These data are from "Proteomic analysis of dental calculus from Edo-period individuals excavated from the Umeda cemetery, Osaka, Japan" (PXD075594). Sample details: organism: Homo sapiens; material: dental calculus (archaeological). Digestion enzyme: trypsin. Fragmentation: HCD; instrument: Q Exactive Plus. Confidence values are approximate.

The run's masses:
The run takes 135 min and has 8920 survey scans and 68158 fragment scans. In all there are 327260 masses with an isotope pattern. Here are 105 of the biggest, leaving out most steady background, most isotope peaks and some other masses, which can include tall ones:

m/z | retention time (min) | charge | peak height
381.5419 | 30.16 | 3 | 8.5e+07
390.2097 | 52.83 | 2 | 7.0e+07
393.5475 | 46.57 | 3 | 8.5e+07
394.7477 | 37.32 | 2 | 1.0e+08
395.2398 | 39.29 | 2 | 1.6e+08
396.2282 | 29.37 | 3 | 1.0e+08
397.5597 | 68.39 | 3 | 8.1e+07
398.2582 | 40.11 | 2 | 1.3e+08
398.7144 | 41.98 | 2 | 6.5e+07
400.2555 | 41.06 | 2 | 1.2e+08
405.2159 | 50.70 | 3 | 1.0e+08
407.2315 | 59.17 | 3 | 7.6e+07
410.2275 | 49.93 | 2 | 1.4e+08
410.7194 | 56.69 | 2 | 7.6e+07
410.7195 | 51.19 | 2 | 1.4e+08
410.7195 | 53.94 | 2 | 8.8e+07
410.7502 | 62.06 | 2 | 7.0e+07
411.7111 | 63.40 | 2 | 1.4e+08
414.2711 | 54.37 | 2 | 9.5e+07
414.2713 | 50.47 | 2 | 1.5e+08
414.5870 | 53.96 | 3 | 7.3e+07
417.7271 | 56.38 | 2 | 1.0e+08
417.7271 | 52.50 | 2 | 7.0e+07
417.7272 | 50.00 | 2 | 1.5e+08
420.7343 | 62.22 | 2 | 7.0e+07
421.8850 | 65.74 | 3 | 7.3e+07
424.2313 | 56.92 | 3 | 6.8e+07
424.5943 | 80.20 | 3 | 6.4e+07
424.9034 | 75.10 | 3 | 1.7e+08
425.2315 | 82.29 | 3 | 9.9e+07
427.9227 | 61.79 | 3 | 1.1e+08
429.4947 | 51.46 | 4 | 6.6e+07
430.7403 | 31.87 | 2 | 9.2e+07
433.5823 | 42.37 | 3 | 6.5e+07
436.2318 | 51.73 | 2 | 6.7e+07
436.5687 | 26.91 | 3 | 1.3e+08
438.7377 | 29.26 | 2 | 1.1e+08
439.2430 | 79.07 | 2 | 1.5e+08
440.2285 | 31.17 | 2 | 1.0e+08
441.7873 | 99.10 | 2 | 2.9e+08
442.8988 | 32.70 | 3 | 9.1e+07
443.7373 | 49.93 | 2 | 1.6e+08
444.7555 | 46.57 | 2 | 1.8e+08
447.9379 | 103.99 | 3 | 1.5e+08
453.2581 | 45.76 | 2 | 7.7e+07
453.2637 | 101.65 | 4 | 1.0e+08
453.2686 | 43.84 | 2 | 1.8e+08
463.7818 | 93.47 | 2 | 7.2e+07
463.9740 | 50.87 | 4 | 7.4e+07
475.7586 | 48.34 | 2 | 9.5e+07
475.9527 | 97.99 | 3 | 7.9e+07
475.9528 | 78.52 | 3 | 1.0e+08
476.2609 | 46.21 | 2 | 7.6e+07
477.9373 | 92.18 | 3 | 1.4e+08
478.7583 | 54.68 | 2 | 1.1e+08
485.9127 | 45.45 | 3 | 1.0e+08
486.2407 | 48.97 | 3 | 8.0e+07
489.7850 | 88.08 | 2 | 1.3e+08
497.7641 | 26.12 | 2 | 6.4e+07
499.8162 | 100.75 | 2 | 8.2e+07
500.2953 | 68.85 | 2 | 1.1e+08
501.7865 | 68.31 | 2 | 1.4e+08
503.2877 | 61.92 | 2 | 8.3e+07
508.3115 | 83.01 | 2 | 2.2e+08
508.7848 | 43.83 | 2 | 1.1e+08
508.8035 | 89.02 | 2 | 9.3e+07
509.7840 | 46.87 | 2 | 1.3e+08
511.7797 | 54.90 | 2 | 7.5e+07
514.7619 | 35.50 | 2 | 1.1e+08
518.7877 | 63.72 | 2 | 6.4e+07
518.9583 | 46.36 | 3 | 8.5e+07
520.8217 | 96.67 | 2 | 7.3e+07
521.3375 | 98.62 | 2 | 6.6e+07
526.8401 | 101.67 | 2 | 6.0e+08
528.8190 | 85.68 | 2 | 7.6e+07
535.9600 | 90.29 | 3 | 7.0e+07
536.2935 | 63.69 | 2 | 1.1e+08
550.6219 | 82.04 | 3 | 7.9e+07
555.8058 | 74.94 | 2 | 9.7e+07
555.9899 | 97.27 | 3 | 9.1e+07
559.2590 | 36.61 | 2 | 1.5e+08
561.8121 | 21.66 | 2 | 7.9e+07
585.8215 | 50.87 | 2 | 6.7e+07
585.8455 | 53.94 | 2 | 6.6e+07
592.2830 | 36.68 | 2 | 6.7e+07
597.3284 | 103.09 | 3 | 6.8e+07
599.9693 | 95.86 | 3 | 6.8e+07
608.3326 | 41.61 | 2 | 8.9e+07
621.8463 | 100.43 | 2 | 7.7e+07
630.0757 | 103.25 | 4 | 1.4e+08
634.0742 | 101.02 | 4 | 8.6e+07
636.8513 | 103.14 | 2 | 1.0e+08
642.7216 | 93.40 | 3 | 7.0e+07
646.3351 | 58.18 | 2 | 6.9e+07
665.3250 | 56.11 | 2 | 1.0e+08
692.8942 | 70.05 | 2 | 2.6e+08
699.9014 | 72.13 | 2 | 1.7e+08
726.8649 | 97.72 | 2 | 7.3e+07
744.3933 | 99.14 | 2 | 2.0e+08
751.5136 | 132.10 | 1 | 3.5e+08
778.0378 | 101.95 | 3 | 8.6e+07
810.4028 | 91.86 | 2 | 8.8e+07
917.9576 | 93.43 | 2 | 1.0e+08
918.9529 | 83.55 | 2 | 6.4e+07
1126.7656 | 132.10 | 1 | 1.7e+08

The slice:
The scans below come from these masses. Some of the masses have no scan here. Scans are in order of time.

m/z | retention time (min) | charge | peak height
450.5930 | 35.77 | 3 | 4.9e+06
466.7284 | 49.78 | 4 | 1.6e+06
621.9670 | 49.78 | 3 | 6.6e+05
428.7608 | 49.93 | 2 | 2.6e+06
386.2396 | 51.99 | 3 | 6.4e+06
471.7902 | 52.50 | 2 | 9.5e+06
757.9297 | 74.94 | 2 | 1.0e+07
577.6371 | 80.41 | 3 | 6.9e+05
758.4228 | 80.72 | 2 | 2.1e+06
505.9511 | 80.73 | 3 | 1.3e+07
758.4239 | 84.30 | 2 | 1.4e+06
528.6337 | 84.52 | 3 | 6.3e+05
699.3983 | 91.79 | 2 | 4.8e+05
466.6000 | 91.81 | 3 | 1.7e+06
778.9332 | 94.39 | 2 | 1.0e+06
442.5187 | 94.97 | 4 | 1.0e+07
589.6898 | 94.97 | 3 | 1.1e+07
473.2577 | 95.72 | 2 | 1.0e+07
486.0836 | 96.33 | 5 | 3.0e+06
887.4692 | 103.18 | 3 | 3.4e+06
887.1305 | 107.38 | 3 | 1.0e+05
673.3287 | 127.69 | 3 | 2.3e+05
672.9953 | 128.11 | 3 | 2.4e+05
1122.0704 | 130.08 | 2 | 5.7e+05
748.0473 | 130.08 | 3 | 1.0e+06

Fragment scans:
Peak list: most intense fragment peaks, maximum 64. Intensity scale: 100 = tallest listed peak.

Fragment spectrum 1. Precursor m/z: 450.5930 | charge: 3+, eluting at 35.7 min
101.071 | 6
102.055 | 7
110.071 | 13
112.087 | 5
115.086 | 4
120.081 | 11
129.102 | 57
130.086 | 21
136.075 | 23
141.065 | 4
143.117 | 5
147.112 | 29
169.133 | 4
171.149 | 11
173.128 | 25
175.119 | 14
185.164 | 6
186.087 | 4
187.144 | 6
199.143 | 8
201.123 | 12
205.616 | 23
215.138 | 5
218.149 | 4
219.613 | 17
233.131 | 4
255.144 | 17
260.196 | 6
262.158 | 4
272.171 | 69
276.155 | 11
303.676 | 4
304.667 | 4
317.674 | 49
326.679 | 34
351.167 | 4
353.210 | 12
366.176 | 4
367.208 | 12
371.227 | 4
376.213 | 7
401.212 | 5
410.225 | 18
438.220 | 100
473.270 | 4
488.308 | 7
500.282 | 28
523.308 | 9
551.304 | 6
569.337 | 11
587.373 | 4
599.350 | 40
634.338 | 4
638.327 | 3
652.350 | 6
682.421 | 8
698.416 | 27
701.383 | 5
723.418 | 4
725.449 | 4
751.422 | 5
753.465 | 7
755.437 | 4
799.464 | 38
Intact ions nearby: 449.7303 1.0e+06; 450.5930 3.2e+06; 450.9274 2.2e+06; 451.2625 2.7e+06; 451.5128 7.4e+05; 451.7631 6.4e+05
Labelled peaks: y1 +R = 175.119, y2 +P = 272.171, y3 +E = 401.212, y4 +V = 500.282, y5 +V = 599.350, y6 +V = 698.416, y7 +T = 799.464, b4 = 438.220, b4++ = 219.613, b5 +I = 551.304, b5++ = 276.155, b6 +T = 652.350, b6++ = 326.679, b7 +V = 751.422, b7++ = 376.213, y2-NH3 = 255.144, b6-H2O = 634.338, b6-H2O++ = 317.674, b7-H2O++ = 367.208, a4 = 410.225, a5 = 523.308, internal VV-CO = 171.149, internal TV-CO = 173.128, internal IT-CO = 187.144, internal VV = 199.143, internal TV = 201.123, internal IT = 215.138, imm E = 102.055, imm H = 110.071, imm R-NH3 = 112.087
Best candidate: RGSHITVVVEPR - 0.99

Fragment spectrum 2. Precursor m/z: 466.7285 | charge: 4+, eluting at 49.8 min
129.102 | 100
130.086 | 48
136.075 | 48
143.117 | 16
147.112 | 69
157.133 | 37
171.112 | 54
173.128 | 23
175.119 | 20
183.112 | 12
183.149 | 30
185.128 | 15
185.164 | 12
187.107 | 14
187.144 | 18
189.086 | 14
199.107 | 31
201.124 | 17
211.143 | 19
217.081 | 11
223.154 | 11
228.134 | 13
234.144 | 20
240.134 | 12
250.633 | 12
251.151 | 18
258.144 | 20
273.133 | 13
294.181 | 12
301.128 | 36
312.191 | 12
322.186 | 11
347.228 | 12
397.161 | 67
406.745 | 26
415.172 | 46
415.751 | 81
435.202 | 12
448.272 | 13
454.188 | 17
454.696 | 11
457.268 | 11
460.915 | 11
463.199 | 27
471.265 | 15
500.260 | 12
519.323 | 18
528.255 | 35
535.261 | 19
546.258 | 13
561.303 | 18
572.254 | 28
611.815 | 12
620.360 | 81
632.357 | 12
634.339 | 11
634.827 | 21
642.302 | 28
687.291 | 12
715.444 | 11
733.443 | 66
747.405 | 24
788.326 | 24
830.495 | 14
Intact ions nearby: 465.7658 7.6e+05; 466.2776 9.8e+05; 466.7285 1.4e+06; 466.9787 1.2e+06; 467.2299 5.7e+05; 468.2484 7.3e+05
Labelled peaks: y1 +K = 147.112, y3 +C(+57.02)Q = 435.202, y4 +H = 572.254, y5 +D = 687.291, y6 +T = 788.326, y7++ +H = 463.199, y10++ +IAL = 611.815, b2 +HY = 301.128, b3 +N = 415.172, b4 +I = 528.255, b5 +N = 642.302, y1-H2O = 129.102, y1-NH3 = 130.086, y2-NH3 = 258.144, y7-H2O++ = 454.188, y7-NH3++ = 454.696, y9-H2O++ = 546.258, b3-H2O = 397.161, a2 = 273.133, a4 = 500.260, internal ALH = 322.186, imm Y = 136.075
Best candidate: HYNINIALHTDHC(+57.02)QK - 0.99

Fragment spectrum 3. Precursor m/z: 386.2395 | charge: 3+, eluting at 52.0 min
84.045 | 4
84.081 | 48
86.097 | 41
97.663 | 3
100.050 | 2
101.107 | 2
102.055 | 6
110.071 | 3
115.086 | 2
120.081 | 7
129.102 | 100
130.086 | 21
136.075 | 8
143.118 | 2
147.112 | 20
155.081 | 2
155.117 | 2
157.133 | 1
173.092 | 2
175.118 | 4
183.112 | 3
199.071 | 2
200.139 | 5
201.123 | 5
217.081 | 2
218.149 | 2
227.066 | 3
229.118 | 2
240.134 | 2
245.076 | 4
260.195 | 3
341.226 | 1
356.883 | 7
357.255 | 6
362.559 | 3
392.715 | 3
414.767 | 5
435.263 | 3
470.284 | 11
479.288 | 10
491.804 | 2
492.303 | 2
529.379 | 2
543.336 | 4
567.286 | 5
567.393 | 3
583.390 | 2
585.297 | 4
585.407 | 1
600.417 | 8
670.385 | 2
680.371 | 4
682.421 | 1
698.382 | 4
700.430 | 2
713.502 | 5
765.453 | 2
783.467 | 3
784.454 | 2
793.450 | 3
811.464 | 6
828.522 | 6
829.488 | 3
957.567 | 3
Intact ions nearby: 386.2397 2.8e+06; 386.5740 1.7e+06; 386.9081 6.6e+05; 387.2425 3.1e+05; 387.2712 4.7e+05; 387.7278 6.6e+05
Labelled peaks: y1 +K = 147.112, y2 +L = 260.195, y5 +RLA = 600.417, y6 +L = 713.502, y6++ = 357.255, y7 +D = 828.522, y7++ = 414.767, y8 +E = 957.567, y8++ = 479.288, y9++ +K = 543.336, y9+++ = 362.559, b2 +AK = 200.139, y1-H2O = 129.102, y1-NH3 = 130.086, y5-NH3 = 583.390, y8-H2O++ = 470.284, b2-NH3 = 183.112, internal RLA = 341.226, imm E-H2O = 84.045, imm K-NH3 = 84.081, imm L/I = 86.097, imm K = 101.107, imm E = 102.055
Best candidate: AKEDLRLALK - 0.99

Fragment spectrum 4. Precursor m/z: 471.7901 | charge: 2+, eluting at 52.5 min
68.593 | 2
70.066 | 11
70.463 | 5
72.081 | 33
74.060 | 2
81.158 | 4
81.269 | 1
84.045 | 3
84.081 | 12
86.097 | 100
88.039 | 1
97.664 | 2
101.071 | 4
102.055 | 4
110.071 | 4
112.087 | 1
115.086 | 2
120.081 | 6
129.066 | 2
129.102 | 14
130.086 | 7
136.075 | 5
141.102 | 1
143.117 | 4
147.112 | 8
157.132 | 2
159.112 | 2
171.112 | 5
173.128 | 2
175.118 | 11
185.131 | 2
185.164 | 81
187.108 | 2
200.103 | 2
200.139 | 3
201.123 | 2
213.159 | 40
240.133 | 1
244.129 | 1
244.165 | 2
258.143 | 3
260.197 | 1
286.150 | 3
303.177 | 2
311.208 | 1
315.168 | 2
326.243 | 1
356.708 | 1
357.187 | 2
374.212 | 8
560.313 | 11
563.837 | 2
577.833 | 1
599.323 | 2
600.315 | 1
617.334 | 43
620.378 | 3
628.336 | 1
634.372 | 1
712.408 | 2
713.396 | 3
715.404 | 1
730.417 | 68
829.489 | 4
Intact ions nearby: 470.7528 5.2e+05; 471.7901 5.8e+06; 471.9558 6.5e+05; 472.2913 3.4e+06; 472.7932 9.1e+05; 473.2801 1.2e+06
Labelled peaks: no assignments
Best candidate: none found

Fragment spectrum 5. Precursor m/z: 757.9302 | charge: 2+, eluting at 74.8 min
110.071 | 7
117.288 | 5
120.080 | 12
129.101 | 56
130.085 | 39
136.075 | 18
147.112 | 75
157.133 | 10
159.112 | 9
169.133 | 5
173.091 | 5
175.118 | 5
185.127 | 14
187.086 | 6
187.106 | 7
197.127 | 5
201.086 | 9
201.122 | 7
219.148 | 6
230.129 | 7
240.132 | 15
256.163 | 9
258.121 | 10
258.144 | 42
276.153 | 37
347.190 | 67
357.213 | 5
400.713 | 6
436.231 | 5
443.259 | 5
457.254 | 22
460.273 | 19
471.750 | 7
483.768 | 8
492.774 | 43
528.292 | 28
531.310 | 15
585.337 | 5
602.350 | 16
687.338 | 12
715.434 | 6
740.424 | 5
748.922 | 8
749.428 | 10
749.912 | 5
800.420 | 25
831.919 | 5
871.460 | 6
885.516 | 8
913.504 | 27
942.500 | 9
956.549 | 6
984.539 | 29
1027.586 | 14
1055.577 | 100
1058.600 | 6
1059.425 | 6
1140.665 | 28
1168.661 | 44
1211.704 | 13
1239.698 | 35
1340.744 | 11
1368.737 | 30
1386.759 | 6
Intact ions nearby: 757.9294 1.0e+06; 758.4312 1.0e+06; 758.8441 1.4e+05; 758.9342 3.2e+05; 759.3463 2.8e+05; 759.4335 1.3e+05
Labelled peaks: y1 +K = 147.112, y2 +E = 276.153, y3 +A = 347.190, y4 +I = 460.273, y5 +A = 531.310, y6 +A = 602.350, y7 +I = 715.434, y10 +TEL = 1058.600, b2 +SV = 187.106, b6 = 687.338, b7 +L = 800.420, b7++ = 400.713, b8 +I = 913.504, b9 +A = 984.539, b9++ = 492.774, b10 +A = 1055.577, b10++ = 528.292, b11 +I = 1168.661, b12 +A = 1239.698, b13 +E = 1368.737, y1-H2O = 129.101, y1-NH3 = 130.085, y2-H2O = 258.144, b9-H2O++ = 483.768, a2 = 159.112, a9 = 956.549, a10 = 1027.586, a11 = 1140.665, a12 = 1211.704, a13 = 1340.744, precursor-H2O++ = 748.922, internal IA-CO = 157.133, internal AE-CO = 173.091, internal IA = 185.127, internal AE = 201.086, internal IAA = 256.163, precursor-H2O++ isotope = 749.428
Best candidate: SVNRTELIAAIAEK - 0.99

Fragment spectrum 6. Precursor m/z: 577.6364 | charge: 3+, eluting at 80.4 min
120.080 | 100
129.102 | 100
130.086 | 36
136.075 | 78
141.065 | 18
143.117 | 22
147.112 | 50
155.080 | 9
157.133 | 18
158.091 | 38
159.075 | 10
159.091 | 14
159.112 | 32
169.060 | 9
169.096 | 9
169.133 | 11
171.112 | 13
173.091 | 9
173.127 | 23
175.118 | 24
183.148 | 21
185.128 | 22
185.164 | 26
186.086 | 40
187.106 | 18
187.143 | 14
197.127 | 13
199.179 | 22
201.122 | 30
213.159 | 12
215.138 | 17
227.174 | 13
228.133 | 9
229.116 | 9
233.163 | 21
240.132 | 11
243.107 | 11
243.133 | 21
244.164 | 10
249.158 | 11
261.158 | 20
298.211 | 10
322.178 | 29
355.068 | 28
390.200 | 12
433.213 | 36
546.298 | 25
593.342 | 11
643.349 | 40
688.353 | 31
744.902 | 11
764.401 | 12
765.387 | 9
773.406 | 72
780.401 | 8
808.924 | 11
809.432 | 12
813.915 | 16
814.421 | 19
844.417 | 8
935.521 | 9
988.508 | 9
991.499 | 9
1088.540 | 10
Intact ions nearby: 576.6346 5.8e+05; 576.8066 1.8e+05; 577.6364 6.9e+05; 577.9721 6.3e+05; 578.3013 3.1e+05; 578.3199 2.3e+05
Labelled peaks: y1 +R = 175.118, y4 +GNS = 433.213, y5 +I = 546.298, y6 +P = 643.349, y6++ = 322.178, y9 +GGS = 844.417, y10 +F = 991.499, y13++ +LRD = 688.353, y14++ +I = 744.902, y15++ +G = 773.406, y16++ +A = 808.924, b2 +NA = 186.086, b3 +G = 243.107, b11 = 1088.540, y15-H2O++ = 764.401, b2-NH3 = 169.060, a2 = 158.091, imm F = 120.080, y16++ isotope = 809.432
Best candidate: NAGILRDFGGSPIGNSR - 0.99

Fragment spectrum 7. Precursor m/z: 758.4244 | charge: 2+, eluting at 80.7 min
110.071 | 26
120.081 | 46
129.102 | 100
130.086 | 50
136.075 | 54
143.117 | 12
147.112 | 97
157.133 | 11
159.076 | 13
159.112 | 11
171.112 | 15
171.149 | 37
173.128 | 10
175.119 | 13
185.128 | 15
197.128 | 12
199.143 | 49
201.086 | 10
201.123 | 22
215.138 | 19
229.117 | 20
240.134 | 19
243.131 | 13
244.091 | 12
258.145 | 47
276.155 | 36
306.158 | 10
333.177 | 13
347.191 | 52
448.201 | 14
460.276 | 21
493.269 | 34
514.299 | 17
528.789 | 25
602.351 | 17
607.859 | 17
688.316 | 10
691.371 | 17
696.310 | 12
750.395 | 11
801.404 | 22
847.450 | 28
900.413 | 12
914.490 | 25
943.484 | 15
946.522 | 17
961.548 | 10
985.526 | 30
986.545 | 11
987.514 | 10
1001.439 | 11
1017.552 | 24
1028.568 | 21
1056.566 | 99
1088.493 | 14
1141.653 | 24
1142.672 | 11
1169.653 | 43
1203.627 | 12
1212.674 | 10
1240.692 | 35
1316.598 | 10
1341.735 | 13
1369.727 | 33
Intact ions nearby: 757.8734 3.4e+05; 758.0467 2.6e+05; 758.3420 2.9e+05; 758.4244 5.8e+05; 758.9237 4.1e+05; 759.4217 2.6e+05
Against scan 5, the neutral mass is about 0.99 Da heavier. Shared peaks include that scan's y1, y2, y3, y4 and y6. Moved by the same mass, divided by the ion's charge: that scan's b6 to 688.316, b7 to 801.404, b8 to 914.490, b9 to 985.526, b9++ to 493.269.
Labelled peaks: y1 +K = 147.112, y2 +E = 276.155, y3 +A = 347.191, y4 +I = 460.276, y6 +AA = 602.351, y11++ = 607.859, b6 = 688.316, b7 +L = 801.404, b8 +I = 914.490, b9 +A = 985.526, b9++ = 493.269, b10 +A = 1056.566, b10++ = 528.789, b11 +I = 1169.653, b12 +A = 1240.692, b13 +E = 1369.727, y1-H2O = 129.102, y1-NH3 = 130.086, y2-H2O = 258.145, a2 = 159.112, a10 = 1028.568, a11 = 1141.653, a13 = 1341.735, internal IA-CO = 157.133, internal IA = 185.128, internal AE = 201.086, internal EL-CO = 215.138, internal EL = 243.131
Best candidate: SVN(+0.98)RTELIAAIAEK - 0.90

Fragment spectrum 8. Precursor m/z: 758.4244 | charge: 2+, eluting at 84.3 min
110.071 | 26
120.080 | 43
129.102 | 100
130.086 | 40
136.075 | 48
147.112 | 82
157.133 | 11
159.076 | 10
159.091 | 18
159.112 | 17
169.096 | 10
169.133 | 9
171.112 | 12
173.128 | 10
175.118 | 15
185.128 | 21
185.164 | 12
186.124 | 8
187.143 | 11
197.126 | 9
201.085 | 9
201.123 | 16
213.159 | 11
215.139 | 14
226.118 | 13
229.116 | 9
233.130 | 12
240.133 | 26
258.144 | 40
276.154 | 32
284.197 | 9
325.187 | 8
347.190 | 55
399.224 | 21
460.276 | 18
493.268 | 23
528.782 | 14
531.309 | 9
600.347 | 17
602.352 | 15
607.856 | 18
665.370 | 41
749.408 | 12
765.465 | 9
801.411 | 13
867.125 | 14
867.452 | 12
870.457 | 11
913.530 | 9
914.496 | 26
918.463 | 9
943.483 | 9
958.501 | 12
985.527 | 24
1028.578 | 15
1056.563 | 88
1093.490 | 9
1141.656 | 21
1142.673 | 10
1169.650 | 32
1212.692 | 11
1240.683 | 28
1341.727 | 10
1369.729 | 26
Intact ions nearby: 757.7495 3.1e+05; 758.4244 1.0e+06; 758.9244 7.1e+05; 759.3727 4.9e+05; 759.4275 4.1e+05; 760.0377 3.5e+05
The same precursor as scan 7, but 4 min later. The peaks in common include that scan's b12, b13, y1, y2, y3, y4, y6 and y11++.
Labelled peaks: y1 +K = 147.112, y2 +E = 276.154, y3 +A = 347.190, y4 +I = 460.276, y5 +A = 531.309, y6 +A = 602.352, y11++ = 607.856, y12++ +N(+0.98) = 665.370, b7 = 801.411, b8 +I = 914.496, b9 +A = 985.527, b9++ = 493.268, b10 +A = 1056.563, b10++ = 528.782, b11 +I = 1169.650, b12 +A = 1240.683, b13 +E = 1369.729, y1-H2O = 129.102, y1-NH3 = 130.086, y2-H2O = 258.144, b2-H2O = 169.096, a2 = 159.112, a11 = 1141.656, a12 = 1212.692, a13 = 1341.727, precursor-H2O++ = 749.408, internal IA-CO = 157.133, internal IA = 185.128, internal AE = 201.085
Best candidate: SVN(+0.98)RTELIAAIAEK - 0.98

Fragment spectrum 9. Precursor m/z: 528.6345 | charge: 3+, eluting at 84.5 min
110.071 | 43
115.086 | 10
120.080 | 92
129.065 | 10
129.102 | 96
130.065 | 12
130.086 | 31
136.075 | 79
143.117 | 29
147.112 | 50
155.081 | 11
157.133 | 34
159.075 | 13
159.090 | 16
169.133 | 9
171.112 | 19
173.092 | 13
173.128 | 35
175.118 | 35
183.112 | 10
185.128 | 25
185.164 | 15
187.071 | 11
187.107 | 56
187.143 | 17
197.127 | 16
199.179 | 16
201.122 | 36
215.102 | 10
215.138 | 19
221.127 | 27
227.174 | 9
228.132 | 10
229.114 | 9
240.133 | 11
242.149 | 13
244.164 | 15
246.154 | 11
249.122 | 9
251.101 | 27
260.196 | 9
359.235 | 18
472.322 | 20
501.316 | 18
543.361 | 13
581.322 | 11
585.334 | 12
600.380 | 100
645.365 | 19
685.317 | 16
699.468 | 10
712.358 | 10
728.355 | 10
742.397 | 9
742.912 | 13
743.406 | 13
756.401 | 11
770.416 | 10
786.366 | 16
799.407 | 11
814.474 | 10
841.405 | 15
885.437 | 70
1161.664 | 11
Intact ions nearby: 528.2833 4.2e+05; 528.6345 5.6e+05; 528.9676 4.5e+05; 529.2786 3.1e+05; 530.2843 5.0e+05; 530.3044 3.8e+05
Labelled peaks: y1 +R = 175.118, y2 +A = 246.154, y3 +L = 359.235, y4 +L = 472.322, y5 +A = 543.361, y6 +G = 600.380, y8 +DV = 814.474, y14++ = 742.912, b2 +VT = 201.122, b5 +IRD = 585.334, b7 +GQ = 770.416, b8 +D = 885.437, b2-H2O = 183.112, a2 = 173.128, internal VGA = 228.132, internal GAL = 242.149
Best candidate: VTIRDGQDVGALLAR - 0.99

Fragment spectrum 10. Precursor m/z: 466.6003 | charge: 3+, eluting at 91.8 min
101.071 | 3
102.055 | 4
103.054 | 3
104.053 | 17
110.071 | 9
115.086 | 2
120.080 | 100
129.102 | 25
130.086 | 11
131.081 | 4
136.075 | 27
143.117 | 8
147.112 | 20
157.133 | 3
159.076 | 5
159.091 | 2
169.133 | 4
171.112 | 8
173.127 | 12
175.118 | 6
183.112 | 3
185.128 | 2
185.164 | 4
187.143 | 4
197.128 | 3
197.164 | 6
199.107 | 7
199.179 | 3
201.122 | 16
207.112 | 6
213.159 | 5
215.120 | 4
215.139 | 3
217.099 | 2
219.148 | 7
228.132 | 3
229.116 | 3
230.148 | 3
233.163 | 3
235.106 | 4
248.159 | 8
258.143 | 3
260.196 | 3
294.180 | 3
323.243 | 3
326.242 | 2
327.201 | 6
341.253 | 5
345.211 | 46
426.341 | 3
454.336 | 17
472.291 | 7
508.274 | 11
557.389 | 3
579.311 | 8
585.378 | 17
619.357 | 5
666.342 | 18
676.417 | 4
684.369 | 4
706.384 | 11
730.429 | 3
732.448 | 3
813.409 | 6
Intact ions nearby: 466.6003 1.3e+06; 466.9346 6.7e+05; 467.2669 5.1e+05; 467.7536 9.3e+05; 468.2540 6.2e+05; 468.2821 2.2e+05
Labelled peaks: y1 +K = 147.112, y2 +T = 248.159, y3 +P = 345.211, y4 +Y = 508.274, y5 +A = 579.311, y6 +S = 666.342, y7 +F = 813.409, b3 +KLV = 341.253, b4 +L = 454.336, b5 +M = 585.378, b6 +F = 732.448, y1-H2O = 129.102, y1-NH3 = 130.086, y2-H2O = 230.148, y3-H2O = 327.201, b3-H2O = 323.243, a4 = 426.341, internal SA-CO = 131.081, internal SA = 159.076, internal PT-CO = 171.112, internal LV-CO = 185.164, internal PT = 199.107, internal FS-CO = 207.112, internal LV = 213.159, internal FS = 235.106, internal LVL = 326.242, imm M = 104.053, imm F = 120.080, imm Y = 136.075
Best candidate: KLVLMFSAYPTK - 0.99

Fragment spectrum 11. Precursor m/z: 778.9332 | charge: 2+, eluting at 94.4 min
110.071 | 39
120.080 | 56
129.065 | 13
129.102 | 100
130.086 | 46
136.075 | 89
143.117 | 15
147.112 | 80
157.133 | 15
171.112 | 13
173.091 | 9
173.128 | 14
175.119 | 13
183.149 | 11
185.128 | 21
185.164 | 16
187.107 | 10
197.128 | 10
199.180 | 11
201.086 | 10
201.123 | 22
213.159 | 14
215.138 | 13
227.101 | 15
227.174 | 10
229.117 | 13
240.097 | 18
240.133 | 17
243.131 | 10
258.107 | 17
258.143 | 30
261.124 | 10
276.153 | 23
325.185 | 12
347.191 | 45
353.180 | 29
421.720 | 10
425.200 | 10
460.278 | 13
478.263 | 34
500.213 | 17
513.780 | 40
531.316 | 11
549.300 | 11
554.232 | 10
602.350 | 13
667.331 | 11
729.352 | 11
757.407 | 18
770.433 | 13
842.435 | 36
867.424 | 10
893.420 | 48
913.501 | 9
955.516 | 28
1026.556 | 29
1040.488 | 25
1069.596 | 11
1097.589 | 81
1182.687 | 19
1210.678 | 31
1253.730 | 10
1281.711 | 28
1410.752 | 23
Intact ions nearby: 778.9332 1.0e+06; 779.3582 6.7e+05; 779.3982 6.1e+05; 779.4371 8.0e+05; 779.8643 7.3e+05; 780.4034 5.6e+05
Compared with scan 5, this peptide measures about 42.01 Da heavier. Recurring here: scan 5's y1, y2, y3, y4, y5 and y6. Shifted by that mass, divided by the ion's charge: that scan's b2 to 229.117, b6 to 729.352, b7 to 842.435, b7++ to 421.720, b8 to 955.516.
Labelled peaks: y1 +K = 147.112, y2 +E = 276.153, y3 +A = 347.191, y4 +I = 460.278, y5 +A = 531.316, y6 +A = 602.350, b2 +(+42.01)-SV = 229.117, b6 = 729.352, b7 +L = 842.435, b7++ = 421.720, b8 +I = 955.516, b8++ = 478.263, b9 +A = 1026.556, b9++ = 513.780, b10 +A = 1097.589, b10++ = 549.300, b11 +I = 1210.678, b12 +A = 1281.711, b13 +E = 1410.752, y1-H2O = 129.102, y1-NH3 = 130.086, y2-H2O = 258.143, a2 = 201.123, a10 = 1069.596, a11 = 1182.687, internal IA-CO = 157.133, internal AE-CO = 173.091, internal IA = 185.128, internal LI-CO = 199.180, internal AE = 201.086, internal EL-CO = 215.138, internal LI = 227.174, internal EL = 243.131
Best candidate: (+42.01)-SVNRTELIAAIAEK - 0.99

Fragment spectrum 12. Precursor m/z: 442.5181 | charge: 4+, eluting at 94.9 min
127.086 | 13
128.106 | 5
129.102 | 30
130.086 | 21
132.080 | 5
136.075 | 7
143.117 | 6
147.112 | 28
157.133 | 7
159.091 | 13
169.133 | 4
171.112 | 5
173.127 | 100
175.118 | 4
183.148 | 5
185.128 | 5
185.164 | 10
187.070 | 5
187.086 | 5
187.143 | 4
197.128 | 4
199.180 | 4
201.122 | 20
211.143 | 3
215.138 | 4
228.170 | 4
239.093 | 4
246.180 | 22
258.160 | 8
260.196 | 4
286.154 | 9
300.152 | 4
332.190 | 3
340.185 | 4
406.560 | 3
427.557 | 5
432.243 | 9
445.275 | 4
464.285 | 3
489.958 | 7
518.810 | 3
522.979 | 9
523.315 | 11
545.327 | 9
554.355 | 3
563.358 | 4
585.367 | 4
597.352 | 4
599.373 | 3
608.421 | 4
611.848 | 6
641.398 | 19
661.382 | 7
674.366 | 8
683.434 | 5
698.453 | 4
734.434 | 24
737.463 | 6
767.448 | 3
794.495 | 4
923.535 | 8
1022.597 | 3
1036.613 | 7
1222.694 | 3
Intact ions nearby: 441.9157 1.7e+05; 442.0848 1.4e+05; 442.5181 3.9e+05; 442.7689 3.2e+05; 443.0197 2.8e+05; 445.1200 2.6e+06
Labelled peaks: y1 +K = 147.112, y2 +V = 246.180, y4 +GE = 432.243, y5 +I = 545.327, y6 +E = 674.366, y11++ = 641.398, y12++ +W = 734.434, y12+++ = 489.958, y13+++ +V = 522.979, b2 +SL = 201.122, y1-H2O = 129.102, y1-NH3 = 130.086, y2-H2O = 228.170, a2 = 173.127, internal IG-CO = 143.117, internal IG = 171.112, internal PL-CO = 183.148, internal GE = 187.070, internal PL = 211.143, internal VW-CO = 258.160, internal VW = 286.154, internal EIG = 300.152, internal PLE = 340.185, imm W = 159.091, y13+++ isotope = 523.315
Best candidate: SLVWLRKPLEIGEVK - 0.99

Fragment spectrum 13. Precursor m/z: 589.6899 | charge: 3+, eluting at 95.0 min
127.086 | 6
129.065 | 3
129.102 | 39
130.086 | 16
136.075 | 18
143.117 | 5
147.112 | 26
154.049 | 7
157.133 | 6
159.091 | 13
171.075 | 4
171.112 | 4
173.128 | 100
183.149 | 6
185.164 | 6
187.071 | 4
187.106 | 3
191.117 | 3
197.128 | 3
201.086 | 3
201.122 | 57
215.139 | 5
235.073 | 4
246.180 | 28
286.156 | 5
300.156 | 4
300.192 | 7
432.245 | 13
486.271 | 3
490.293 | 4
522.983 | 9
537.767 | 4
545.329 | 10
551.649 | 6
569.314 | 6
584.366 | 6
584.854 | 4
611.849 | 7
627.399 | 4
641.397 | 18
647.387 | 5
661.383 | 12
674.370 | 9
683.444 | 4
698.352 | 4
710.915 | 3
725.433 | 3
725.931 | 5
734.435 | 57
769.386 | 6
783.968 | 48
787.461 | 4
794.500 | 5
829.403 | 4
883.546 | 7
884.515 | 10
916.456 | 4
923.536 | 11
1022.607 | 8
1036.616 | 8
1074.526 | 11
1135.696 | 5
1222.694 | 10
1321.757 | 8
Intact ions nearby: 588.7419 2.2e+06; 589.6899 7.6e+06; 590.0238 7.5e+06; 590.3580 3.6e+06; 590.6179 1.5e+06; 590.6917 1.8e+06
Same neutral mass as scan 12, at another charge and at about the same time. The peaks in common include scan 12's y1, y2, y4, y5, y6, y11++, y12++ and y13+++.
Labelled peaks: y1 +K = 147.112, y2 +V = 246.180, y4 +GE = 432.245, y5 +I = 545.329, y6 +E = 674.370, y7 +L = 787.461, y10++ +RKP = 584.854, y11++ +L = 641.397, y12++ +W = 734.435, y13++ +V = 783.968, y13+++ = 522.983, b2 +SL = 201.122, b3 +V = 300.192, b4 +W = 486.271, b7 +LRK = 883.546, y1-H2O = 129.102, y1-NH3 = 130.086, y12-H2O++ = 725.433, a2 = 173.128, internal IG-CO = 143.117, internal IG = 171.112, internal GE = 187.071, internal VW = 286.156, internal EIG = 300.156, internal WLRK = 584.366, imm W = 159.091, y12-H2O++ isotope = 725.931
Best candidate: SLVWLRKPLEIGEVK - 0.99

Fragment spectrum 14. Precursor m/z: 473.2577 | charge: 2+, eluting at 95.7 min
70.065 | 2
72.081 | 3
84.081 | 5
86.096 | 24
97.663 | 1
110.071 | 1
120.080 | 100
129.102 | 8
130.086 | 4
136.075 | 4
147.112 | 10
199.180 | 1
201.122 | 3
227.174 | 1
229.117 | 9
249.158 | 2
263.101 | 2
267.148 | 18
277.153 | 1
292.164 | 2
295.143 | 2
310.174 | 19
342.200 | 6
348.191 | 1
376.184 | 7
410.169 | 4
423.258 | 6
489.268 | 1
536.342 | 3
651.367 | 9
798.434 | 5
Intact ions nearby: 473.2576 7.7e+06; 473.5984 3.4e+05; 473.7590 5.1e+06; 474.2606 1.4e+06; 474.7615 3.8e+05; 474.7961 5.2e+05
Labelled peaks: y1 +K = 147.112, y3 +YL = 423.258, y4 +L = 536.342, y5 +D = 651.367, y6 +F = 798.434, b2 +FF = 295.143, b3 +D = 410.169, y1-H2O = 129.102, y1-NH3 = 130.086, a2 = 267.148, internal DL-CO = 201.122, internal DL = 229.117, internal LY-CO = 249.158, internal FD = 263.101, internal LY = 277.153, internal FDL = 376.184, imm K-NH3 = 84.081, imm L/I = 86.096, imm F = 120.080, imm Y = 136.075
Best candidate: FFDLYLK - 0.80; alternatively FFDLLYK - 0.15

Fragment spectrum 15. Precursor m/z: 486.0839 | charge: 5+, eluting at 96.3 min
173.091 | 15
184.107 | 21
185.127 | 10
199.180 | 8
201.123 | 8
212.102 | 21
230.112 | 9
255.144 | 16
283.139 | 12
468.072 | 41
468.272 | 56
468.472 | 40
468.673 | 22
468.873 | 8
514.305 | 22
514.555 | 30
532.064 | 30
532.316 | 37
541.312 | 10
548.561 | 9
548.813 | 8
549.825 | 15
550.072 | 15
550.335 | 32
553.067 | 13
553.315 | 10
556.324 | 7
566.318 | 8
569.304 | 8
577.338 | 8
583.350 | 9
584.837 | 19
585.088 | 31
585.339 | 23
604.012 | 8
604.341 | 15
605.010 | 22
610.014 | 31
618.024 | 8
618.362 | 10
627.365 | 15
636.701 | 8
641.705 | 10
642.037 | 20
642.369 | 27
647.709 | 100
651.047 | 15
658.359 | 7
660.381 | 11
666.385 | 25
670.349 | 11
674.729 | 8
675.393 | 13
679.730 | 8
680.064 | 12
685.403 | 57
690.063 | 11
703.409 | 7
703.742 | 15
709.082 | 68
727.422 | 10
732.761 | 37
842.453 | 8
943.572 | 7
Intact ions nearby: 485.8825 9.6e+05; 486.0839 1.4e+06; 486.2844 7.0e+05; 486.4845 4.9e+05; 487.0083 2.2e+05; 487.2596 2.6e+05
Labelled peaks: y8 = 943.572, y9++ +R = 550.335, y15+++ = 610.014, y16+++ +L = 647.709, y17+++ +I = 685.403, y18+++ +A = 709.082, y19+++ +A = 732.761, b3 +AGT = 230.112, b3-H2O = 212.102, b4-H2O = 283.139
Best candidate: AGTAAILAC(+57.02)RLIDRPLRPSFVK isolated at M+1 - 0.90

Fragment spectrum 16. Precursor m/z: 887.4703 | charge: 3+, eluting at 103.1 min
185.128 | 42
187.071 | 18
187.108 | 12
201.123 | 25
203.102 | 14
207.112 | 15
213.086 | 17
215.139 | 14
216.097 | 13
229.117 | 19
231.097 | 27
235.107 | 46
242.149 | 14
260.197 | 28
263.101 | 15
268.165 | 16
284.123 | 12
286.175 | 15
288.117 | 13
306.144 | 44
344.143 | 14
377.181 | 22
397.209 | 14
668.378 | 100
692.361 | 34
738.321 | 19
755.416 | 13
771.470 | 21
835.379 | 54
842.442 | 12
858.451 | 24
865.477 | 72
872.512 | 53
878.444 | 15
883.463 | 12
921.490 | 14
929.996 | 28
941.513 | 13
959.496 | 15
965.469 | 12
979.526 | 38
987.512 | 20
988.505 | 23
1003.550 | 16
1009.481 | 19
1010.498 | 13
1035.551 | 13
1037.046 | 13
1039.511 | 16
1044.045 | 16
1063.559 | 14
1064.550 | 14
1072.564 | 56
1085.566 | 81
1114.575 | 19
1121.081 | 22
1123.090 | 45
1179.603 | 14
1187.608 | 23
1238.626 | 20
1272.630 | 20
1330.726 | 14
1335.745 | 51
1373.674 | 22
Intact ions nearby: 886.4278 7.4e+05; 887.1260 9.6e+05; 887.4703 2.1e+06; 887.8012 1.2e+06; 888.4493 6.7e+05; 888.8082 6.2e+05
Labelled peaks: y2 +LK = 260.197, y8 = 872.512, y16++ = 865.477, y17++ +E = 929.996, y18++ +V = 979.526, y19++ +E = 1044.045, y20++ +G = 1072.564, y21++ +T = 1123.090, y22++ +E = 1187.608, b2 +IA = 185.128, b3 +T = 286.175, y17-NH3++ = 921.490, y19-NH3++ = 1035.551, y20-H2O++ = 1063.559, y21-NH3++ = 1114.575, b3-H2O = 268.165, b4-H2O = 397.209, b10-H2O = 1009.481, internal ETG = 288.117, internal AFS = 306.144
Best candidate: IATETGEVEPAFSRLADTPAETILK isolated at M+1 - 0.90

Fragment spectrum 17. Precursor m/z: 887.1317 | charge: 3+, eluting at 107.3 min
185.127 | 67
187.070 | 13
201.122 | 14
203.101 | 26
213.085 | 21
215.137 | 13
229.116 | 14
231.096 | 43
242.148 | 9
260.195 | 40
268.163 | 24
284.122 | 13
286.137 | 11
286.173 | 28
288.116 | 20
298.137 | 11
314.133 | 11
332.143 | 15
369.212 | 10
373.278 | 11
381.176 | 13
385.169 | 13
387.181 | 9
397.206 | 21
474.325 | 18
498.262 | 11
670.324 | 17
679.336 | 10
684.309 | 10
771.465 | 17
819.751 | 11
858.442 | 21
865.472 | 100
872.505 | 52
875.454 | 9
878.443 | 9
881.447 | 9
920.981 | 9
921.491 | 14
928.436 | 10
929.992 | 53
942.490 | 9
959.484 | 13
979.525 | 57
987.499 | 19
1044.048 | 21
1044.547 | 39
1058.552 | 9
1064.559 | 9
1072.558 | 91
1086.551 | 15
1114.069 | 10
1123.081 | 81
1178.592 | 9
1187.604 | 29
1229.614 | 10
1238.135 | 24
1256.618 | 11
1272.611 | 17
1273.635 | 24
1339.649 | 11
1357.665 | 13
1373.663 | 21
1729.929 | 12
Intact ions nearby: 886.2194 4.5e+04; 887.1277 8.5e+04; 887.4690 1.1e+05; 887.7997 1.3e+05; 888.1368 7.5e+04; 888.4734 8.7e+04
Labelled peaks: y2 +LK = 260.195, y3 +I = 373.278, y4 +T = 474.325, y8 = 872.505, y16 = 1729.929, y16++ = 865.472, y17++ +E = 929.992, y18++ +V = 979.525, y19++ +E = 1044.048, y20++ +G = 1072.558, y21++ +T = 1123.081, y22++ +E = 1187.604, y23++ +T = 1238.135, y24++ +A = 1273.635, b2 +IA = 185.127, b3 +T = 286.173, y17-H2O++ = 920.981, y21-H2O++ = 1114.069, y22-H2O++ = 1178.592, y23-NH3++ = 1229.614, b3-H2O = 268.163, b4-H2O = 397.206, b7-H2O = 684.309, precursor-NH3+++ = 881.447, internal GE = 187.070, internal EV-CO = 201.122, internal TE-CO = 203.101, internal TE-H2O = 213.085, internal TI = 215.137, internal EV = 229.116, internal TE = 231.096, internal GEV = 286.137, internal ETG = 288.116, internal EPA = 298.137, internal DTP = 314.133, internal TET = 332.143, internal ADTP = 385.169, y17-H2O++ isotope = 921.491, y19++ isotope = 1044.547
Best candidate: IATETGEVEPAFSRLADTPAETILK - 0.99

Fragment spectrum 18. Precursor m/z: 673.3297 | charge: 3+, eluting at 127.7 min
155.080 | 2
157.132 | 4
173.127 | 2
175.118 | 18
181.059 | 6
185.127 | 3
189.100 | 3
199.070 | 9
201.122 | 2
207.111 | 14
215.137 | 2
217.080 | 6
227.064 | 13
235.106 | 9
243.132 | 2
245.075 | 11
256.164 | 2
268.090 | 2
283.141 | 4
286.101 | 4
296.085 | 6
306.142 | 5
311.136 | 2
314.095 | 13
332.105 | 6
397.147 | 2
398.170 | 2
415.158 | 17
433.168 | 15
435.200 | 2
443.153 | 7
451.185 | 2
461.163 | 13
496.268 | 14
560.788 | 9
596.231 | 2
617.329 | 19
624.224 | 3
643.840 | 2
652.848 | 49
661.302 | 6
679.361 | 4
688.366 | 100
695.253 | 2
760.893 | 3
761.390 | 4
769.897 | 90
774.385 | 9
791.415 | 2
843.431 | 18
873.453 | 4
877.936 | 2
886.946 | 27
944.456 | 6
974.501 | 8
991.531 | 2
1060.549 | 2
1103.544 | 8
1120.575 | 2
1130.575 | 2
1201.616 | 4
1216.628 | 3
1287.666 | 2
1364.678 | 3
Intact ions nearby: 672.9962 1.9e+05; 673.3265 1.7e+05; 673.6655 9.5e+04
Labelled peaks: y1 +R = 175.118, y3 +ME = 435.200, y6 +LSR = 791.415, y8 +TV = 991.531, y8++ = 496.268, y9 +E = 1120.575, y9++ = 560.788, y10++ +L = 617.329, y11++ +A = 652.848, y12++ +A = 688.366, y13++ +Y = 769.897, y14++ +F = 843.431, y15++ +S = 886.946, y16++ +D = 944.456, b2 +ED = 245.075, b3 +S = 332.105, y5-NH3 = 661.302, y6-NH3 = 774.385, y7-NH3 = 873.453, y8-NH3 = 974.501, y9-NH3 = 1103.544, y10-NH3 = 1216.628, y11-NH3 = 1287.666, y11-H2O++ = 643.840, y12-H2O++ = 679.361, y13-H2O++ = 760.893, y13-NH3++ = 761.390, y15-H2O++ = 877.936, b2-H2O = 227.064, b3-H2O = 314.095, b4-H2O = 461.163, b5-H2O = 624.224, a2 = 217.080, internal AL-CO = 157.132, internal TV-CO = 173.127, internal AL = 185.127, internal TV = 201.122, internal SF-CO = 207.111, internal LE-CO = 215.137, internal SF = 235.106, internal LE = 243.132, internal AAL = 256.164, internal FY-CO = 283.141, internal YAA = 306.142, internal FY = 311.136, internal SFY = 398.170
Best candidate: EDSFYAALETVLSRMER isolated at M+1 - 0.99

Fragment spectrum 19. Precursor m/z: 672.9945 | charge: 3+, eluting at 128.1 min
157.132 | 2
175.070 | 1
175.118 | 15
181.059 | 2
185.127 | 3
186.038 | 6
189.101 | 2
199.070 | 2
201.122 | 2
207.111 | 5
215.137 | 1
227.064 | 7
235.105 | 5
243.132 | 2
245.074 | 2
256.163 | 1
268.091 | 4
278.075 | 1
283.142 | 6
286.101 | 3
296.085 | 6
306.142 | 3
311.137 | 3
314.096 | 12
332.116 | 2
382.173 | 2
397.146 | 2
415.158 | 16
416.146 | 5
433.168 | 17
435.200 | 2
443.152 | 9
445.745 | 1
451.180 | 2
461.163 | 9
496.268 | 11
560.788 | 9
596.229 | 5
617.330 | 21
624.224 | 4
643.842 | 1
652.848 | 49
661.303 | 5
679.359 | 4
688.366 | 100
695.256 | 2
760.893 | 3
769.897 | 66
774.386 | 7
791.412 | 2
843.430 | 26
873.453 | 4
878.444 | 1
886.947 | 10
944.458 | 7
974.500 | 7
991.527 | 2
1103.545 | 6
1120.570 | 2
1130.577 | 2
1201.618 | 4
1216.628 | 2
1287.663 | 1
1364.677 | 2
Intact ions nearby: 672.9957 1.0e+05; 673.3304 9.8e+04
Labelled peaks: y1 +R = 175.118, y3 +ME = 435.200, y6 +LSR = 791.412, y7++ +V = 445.745, y8 +T = 991.527, y8++ = 496.268, y9 +E = 1120.570, y9++ = 560.788, y10++ +L = 617.330, y11++ +A = 652.848, y12++ +A = 688.366, y13++ +Y = 769.897, y14++ +F = 843.430, y15++ +S = 886.947, y16++ +D = 944.458, b2 +ED = 245.074, y5-NH3 = 661.303, y6-NH3 = 774.386, y7-NH3 = 873.453, y8-NH3 = 974.500, y9-NH3 = 1103.545, y10-NH3 = 1216.628, y11-NH3 = 1287.663, y11-H2O++ = 643.842, y12-H2O++ = 679.359, y13-H2O++ = 760.893, b2-H2O = 227.064, b3-H2O = 314.096, b4-H2O = 461.163, b5-H2O = 624.224, b6-H2O = 695.256, internal AL-CO = 157.132, internal AL = 185.127, internal TV = 201.122, internal SF-CO = 207.111, internal LE-CO = 215.137, internal SF = 235.105, internal LE = 243.132, internal AAL = 256.163, internal FY-CO = 283.142, internal YAA = 306.142, internal FY = 311.137, internal FYA = 382.173
Best candidate: EDSFYAALETVLSRMER - 0.99

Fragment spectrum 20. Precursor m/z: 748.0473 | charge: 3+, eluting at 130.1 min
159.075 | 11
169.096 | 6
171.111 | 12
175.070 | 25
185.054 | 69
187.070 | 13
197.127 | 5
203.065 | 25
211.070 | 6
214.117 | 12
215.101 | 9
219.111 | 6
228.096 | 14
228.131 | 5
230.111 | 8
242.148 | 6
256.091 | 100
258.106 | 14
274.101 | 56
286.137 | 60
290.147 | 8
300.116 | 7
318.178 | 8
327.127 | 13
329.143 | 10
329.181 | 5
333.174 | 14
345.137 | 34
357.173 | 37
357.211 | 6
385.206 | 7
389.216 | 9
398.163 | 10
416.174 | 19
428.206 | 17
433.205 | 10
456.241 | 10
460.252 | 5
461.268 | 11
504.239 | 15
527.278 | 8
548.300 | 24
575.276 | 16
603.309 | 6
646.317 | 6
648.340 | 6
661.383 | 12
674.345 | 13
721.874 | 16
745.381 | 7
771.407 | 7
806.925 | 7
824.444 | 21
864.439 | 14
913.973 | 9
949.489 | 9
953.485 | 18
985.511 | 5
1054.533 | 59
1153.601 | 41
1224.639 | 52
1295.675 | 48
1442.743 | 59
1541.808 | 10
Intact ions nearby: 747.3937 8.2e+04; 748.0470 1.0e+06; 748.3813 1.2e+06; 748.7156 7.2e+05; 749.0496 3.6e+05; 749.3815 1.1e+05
Labelled peaks: y3 +GEK = 333.174, y4 +K = 461.268, y5 +S = 548.300, y6 +L = 661.383, y7 +Y = 824.444, y8 +E = 953.485, y9 +T = 1054.533, y10 +V = 1153.601, y11 +A = 1224.639, y12 +A = 1295.675, y12++ = 648.340, y13 +F = 1442.743, y13++ = 721.874, y14 +V = 1541.808, y14++ = 771.407, y15++ +A = 806.925, y16++ +D = 864.439, y17++ +V = 913.973, y18++ +A = 949.489, b2 +DS = 203.065, b3 +A = 274.101, b4 +A = 345.137, b5 +A = 416.174, b2-H2O = 185.054, b3-H2O = 256.091, b4-H2O = 327.127, b5-H2O = 398.163, a2 = 175.070, internal SA = 159.075, internal AV = 171.111, internal DA = 187.070, internal AAA = 214.117, internal VD = 215.101, internal FA = 219.111, internal SAA = 230.111, internal AAV = 242.148, internal AVD = 286.137, internal FAA = 290.147, internal AVF = 318.178, internal AAVD = 357.173, internal VDAV = 385.206, internal AVFA = 389.216, internal DAVF = 433.205
Best candidate: DSAAAVDAVFAAVTEYLSKGEK - 0.99

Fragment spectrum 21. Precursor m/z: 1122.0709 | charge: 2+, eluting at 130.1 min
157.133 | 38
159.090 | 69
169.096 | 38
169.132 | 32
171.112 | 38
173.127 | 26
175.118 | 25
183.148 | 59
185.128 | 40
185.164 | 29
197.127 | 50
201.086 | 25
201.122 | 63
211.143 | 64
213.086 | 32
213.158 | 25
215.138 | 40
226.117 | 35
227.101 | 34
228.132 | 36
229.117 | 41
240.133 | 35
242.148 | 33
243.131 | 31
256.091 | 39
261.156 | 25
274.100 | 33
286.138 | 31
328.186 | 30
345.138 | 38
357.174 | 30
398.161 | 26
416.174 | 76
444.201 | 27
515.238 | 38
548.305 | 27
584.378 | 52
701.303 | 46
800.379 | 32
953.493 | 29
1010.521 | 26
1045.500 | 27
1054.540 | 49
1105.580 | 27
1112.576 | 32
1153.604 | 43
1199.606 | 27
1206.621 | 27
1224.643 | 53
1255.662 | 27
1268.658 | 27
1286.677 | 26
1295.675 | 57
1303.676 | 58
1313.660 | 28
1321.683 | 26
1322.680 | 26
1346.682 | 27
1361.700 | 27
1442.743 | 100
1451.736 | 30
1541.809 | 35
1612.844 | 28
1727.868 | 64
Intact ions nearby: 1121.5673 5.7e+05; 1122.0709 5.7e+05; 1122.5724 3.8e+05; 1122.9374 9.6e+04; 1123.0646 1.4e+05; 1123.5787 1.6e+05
Labelled peaks: y5 = 548.305, y8 +EYL = 953.493, y9 +T = 1054.540, y10 +V = 1153.604, y11 +A = 1224.643, y12 +A = 1295.675, y13 +F = 1442.743, y14 +V = 1541.809, y15 +A = 1612.844, y16 +D = 1727.868, b3 +DSA = 274.100, b4 +A = 345.138, b5 +A = 416.174, b6 +V = 515.238, b8 +DA = 701.303, b9 +V = 800.379, y11-H2O = 1206.621, b3-H2O = 256.091, b5-H2O = 398.161, internal AAV = 242.148, internal AVD = 286.138, internal AAVD = 357.174
Best candidate: DSAAAVDAVFAAVTEYLSKGEK isolated at M+1 - 0.99

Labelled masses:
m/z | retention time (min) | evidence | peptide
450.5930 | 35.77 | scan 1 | RGSHITVVVEPR
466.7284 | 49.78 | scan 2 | HYNINIALHTDHC(+57.02)QK
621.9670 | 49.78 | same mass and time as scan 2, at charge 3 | HYNINIALHTDHC(+57.02)QK
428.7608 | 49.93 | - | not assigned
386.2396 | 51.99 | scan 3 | AKEDLRLALK
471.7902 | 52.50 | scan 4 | not assigned
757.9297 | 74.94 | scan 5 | SVNRTELIAAIAEK
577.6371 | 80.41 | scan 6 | NAGILRDFGGSPIGNSR
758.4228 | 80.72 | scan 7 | SVN(+0.98)RTELIAAIAEK
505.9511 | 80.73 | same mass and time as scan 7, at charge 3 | SVN(+0.98)RTELIAAIAEK
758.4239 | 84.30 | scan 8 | SVN(+0.98)RTELIAAIAEK
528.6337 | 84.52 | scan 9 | VTIRDGQDVGALLAR
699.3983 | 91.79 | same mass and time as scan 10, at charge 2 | KLVLMFSAYPTK
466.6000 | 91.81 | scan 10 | KLVLMFSAYPTK
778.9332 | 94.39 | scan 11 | (+42.01)-SVNRTELIAAIAEK
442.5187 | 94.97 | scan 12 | SLVWLRKPLEIGEVK
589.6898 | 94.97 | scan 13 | SLVWLRKPLEIGEVK
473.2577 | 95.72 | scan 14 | FFDLYLK (uncertain)
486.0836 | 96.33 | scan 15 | AGTAAILAC(+57.02)RLIDRPLRPSFVK isolated at M+1
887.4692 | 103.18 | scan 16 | IATETGEVEPAFSRLADTPAETILK isolated at M+1
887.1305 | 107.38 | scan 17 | IATETGEVEPAFSRLADTPAETILK
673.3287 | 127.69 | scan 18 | EDSFYAALETVLSRMER isolated at M+1
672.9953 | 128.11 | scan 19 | EDSFYAALETVLSRMER
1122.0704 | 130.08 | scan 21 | DSAAAVDAVFAAVTEYLSKGEK isolated at M+1
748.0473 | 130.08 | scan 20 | DSAAAVDAVFAAVTEYLSKGEK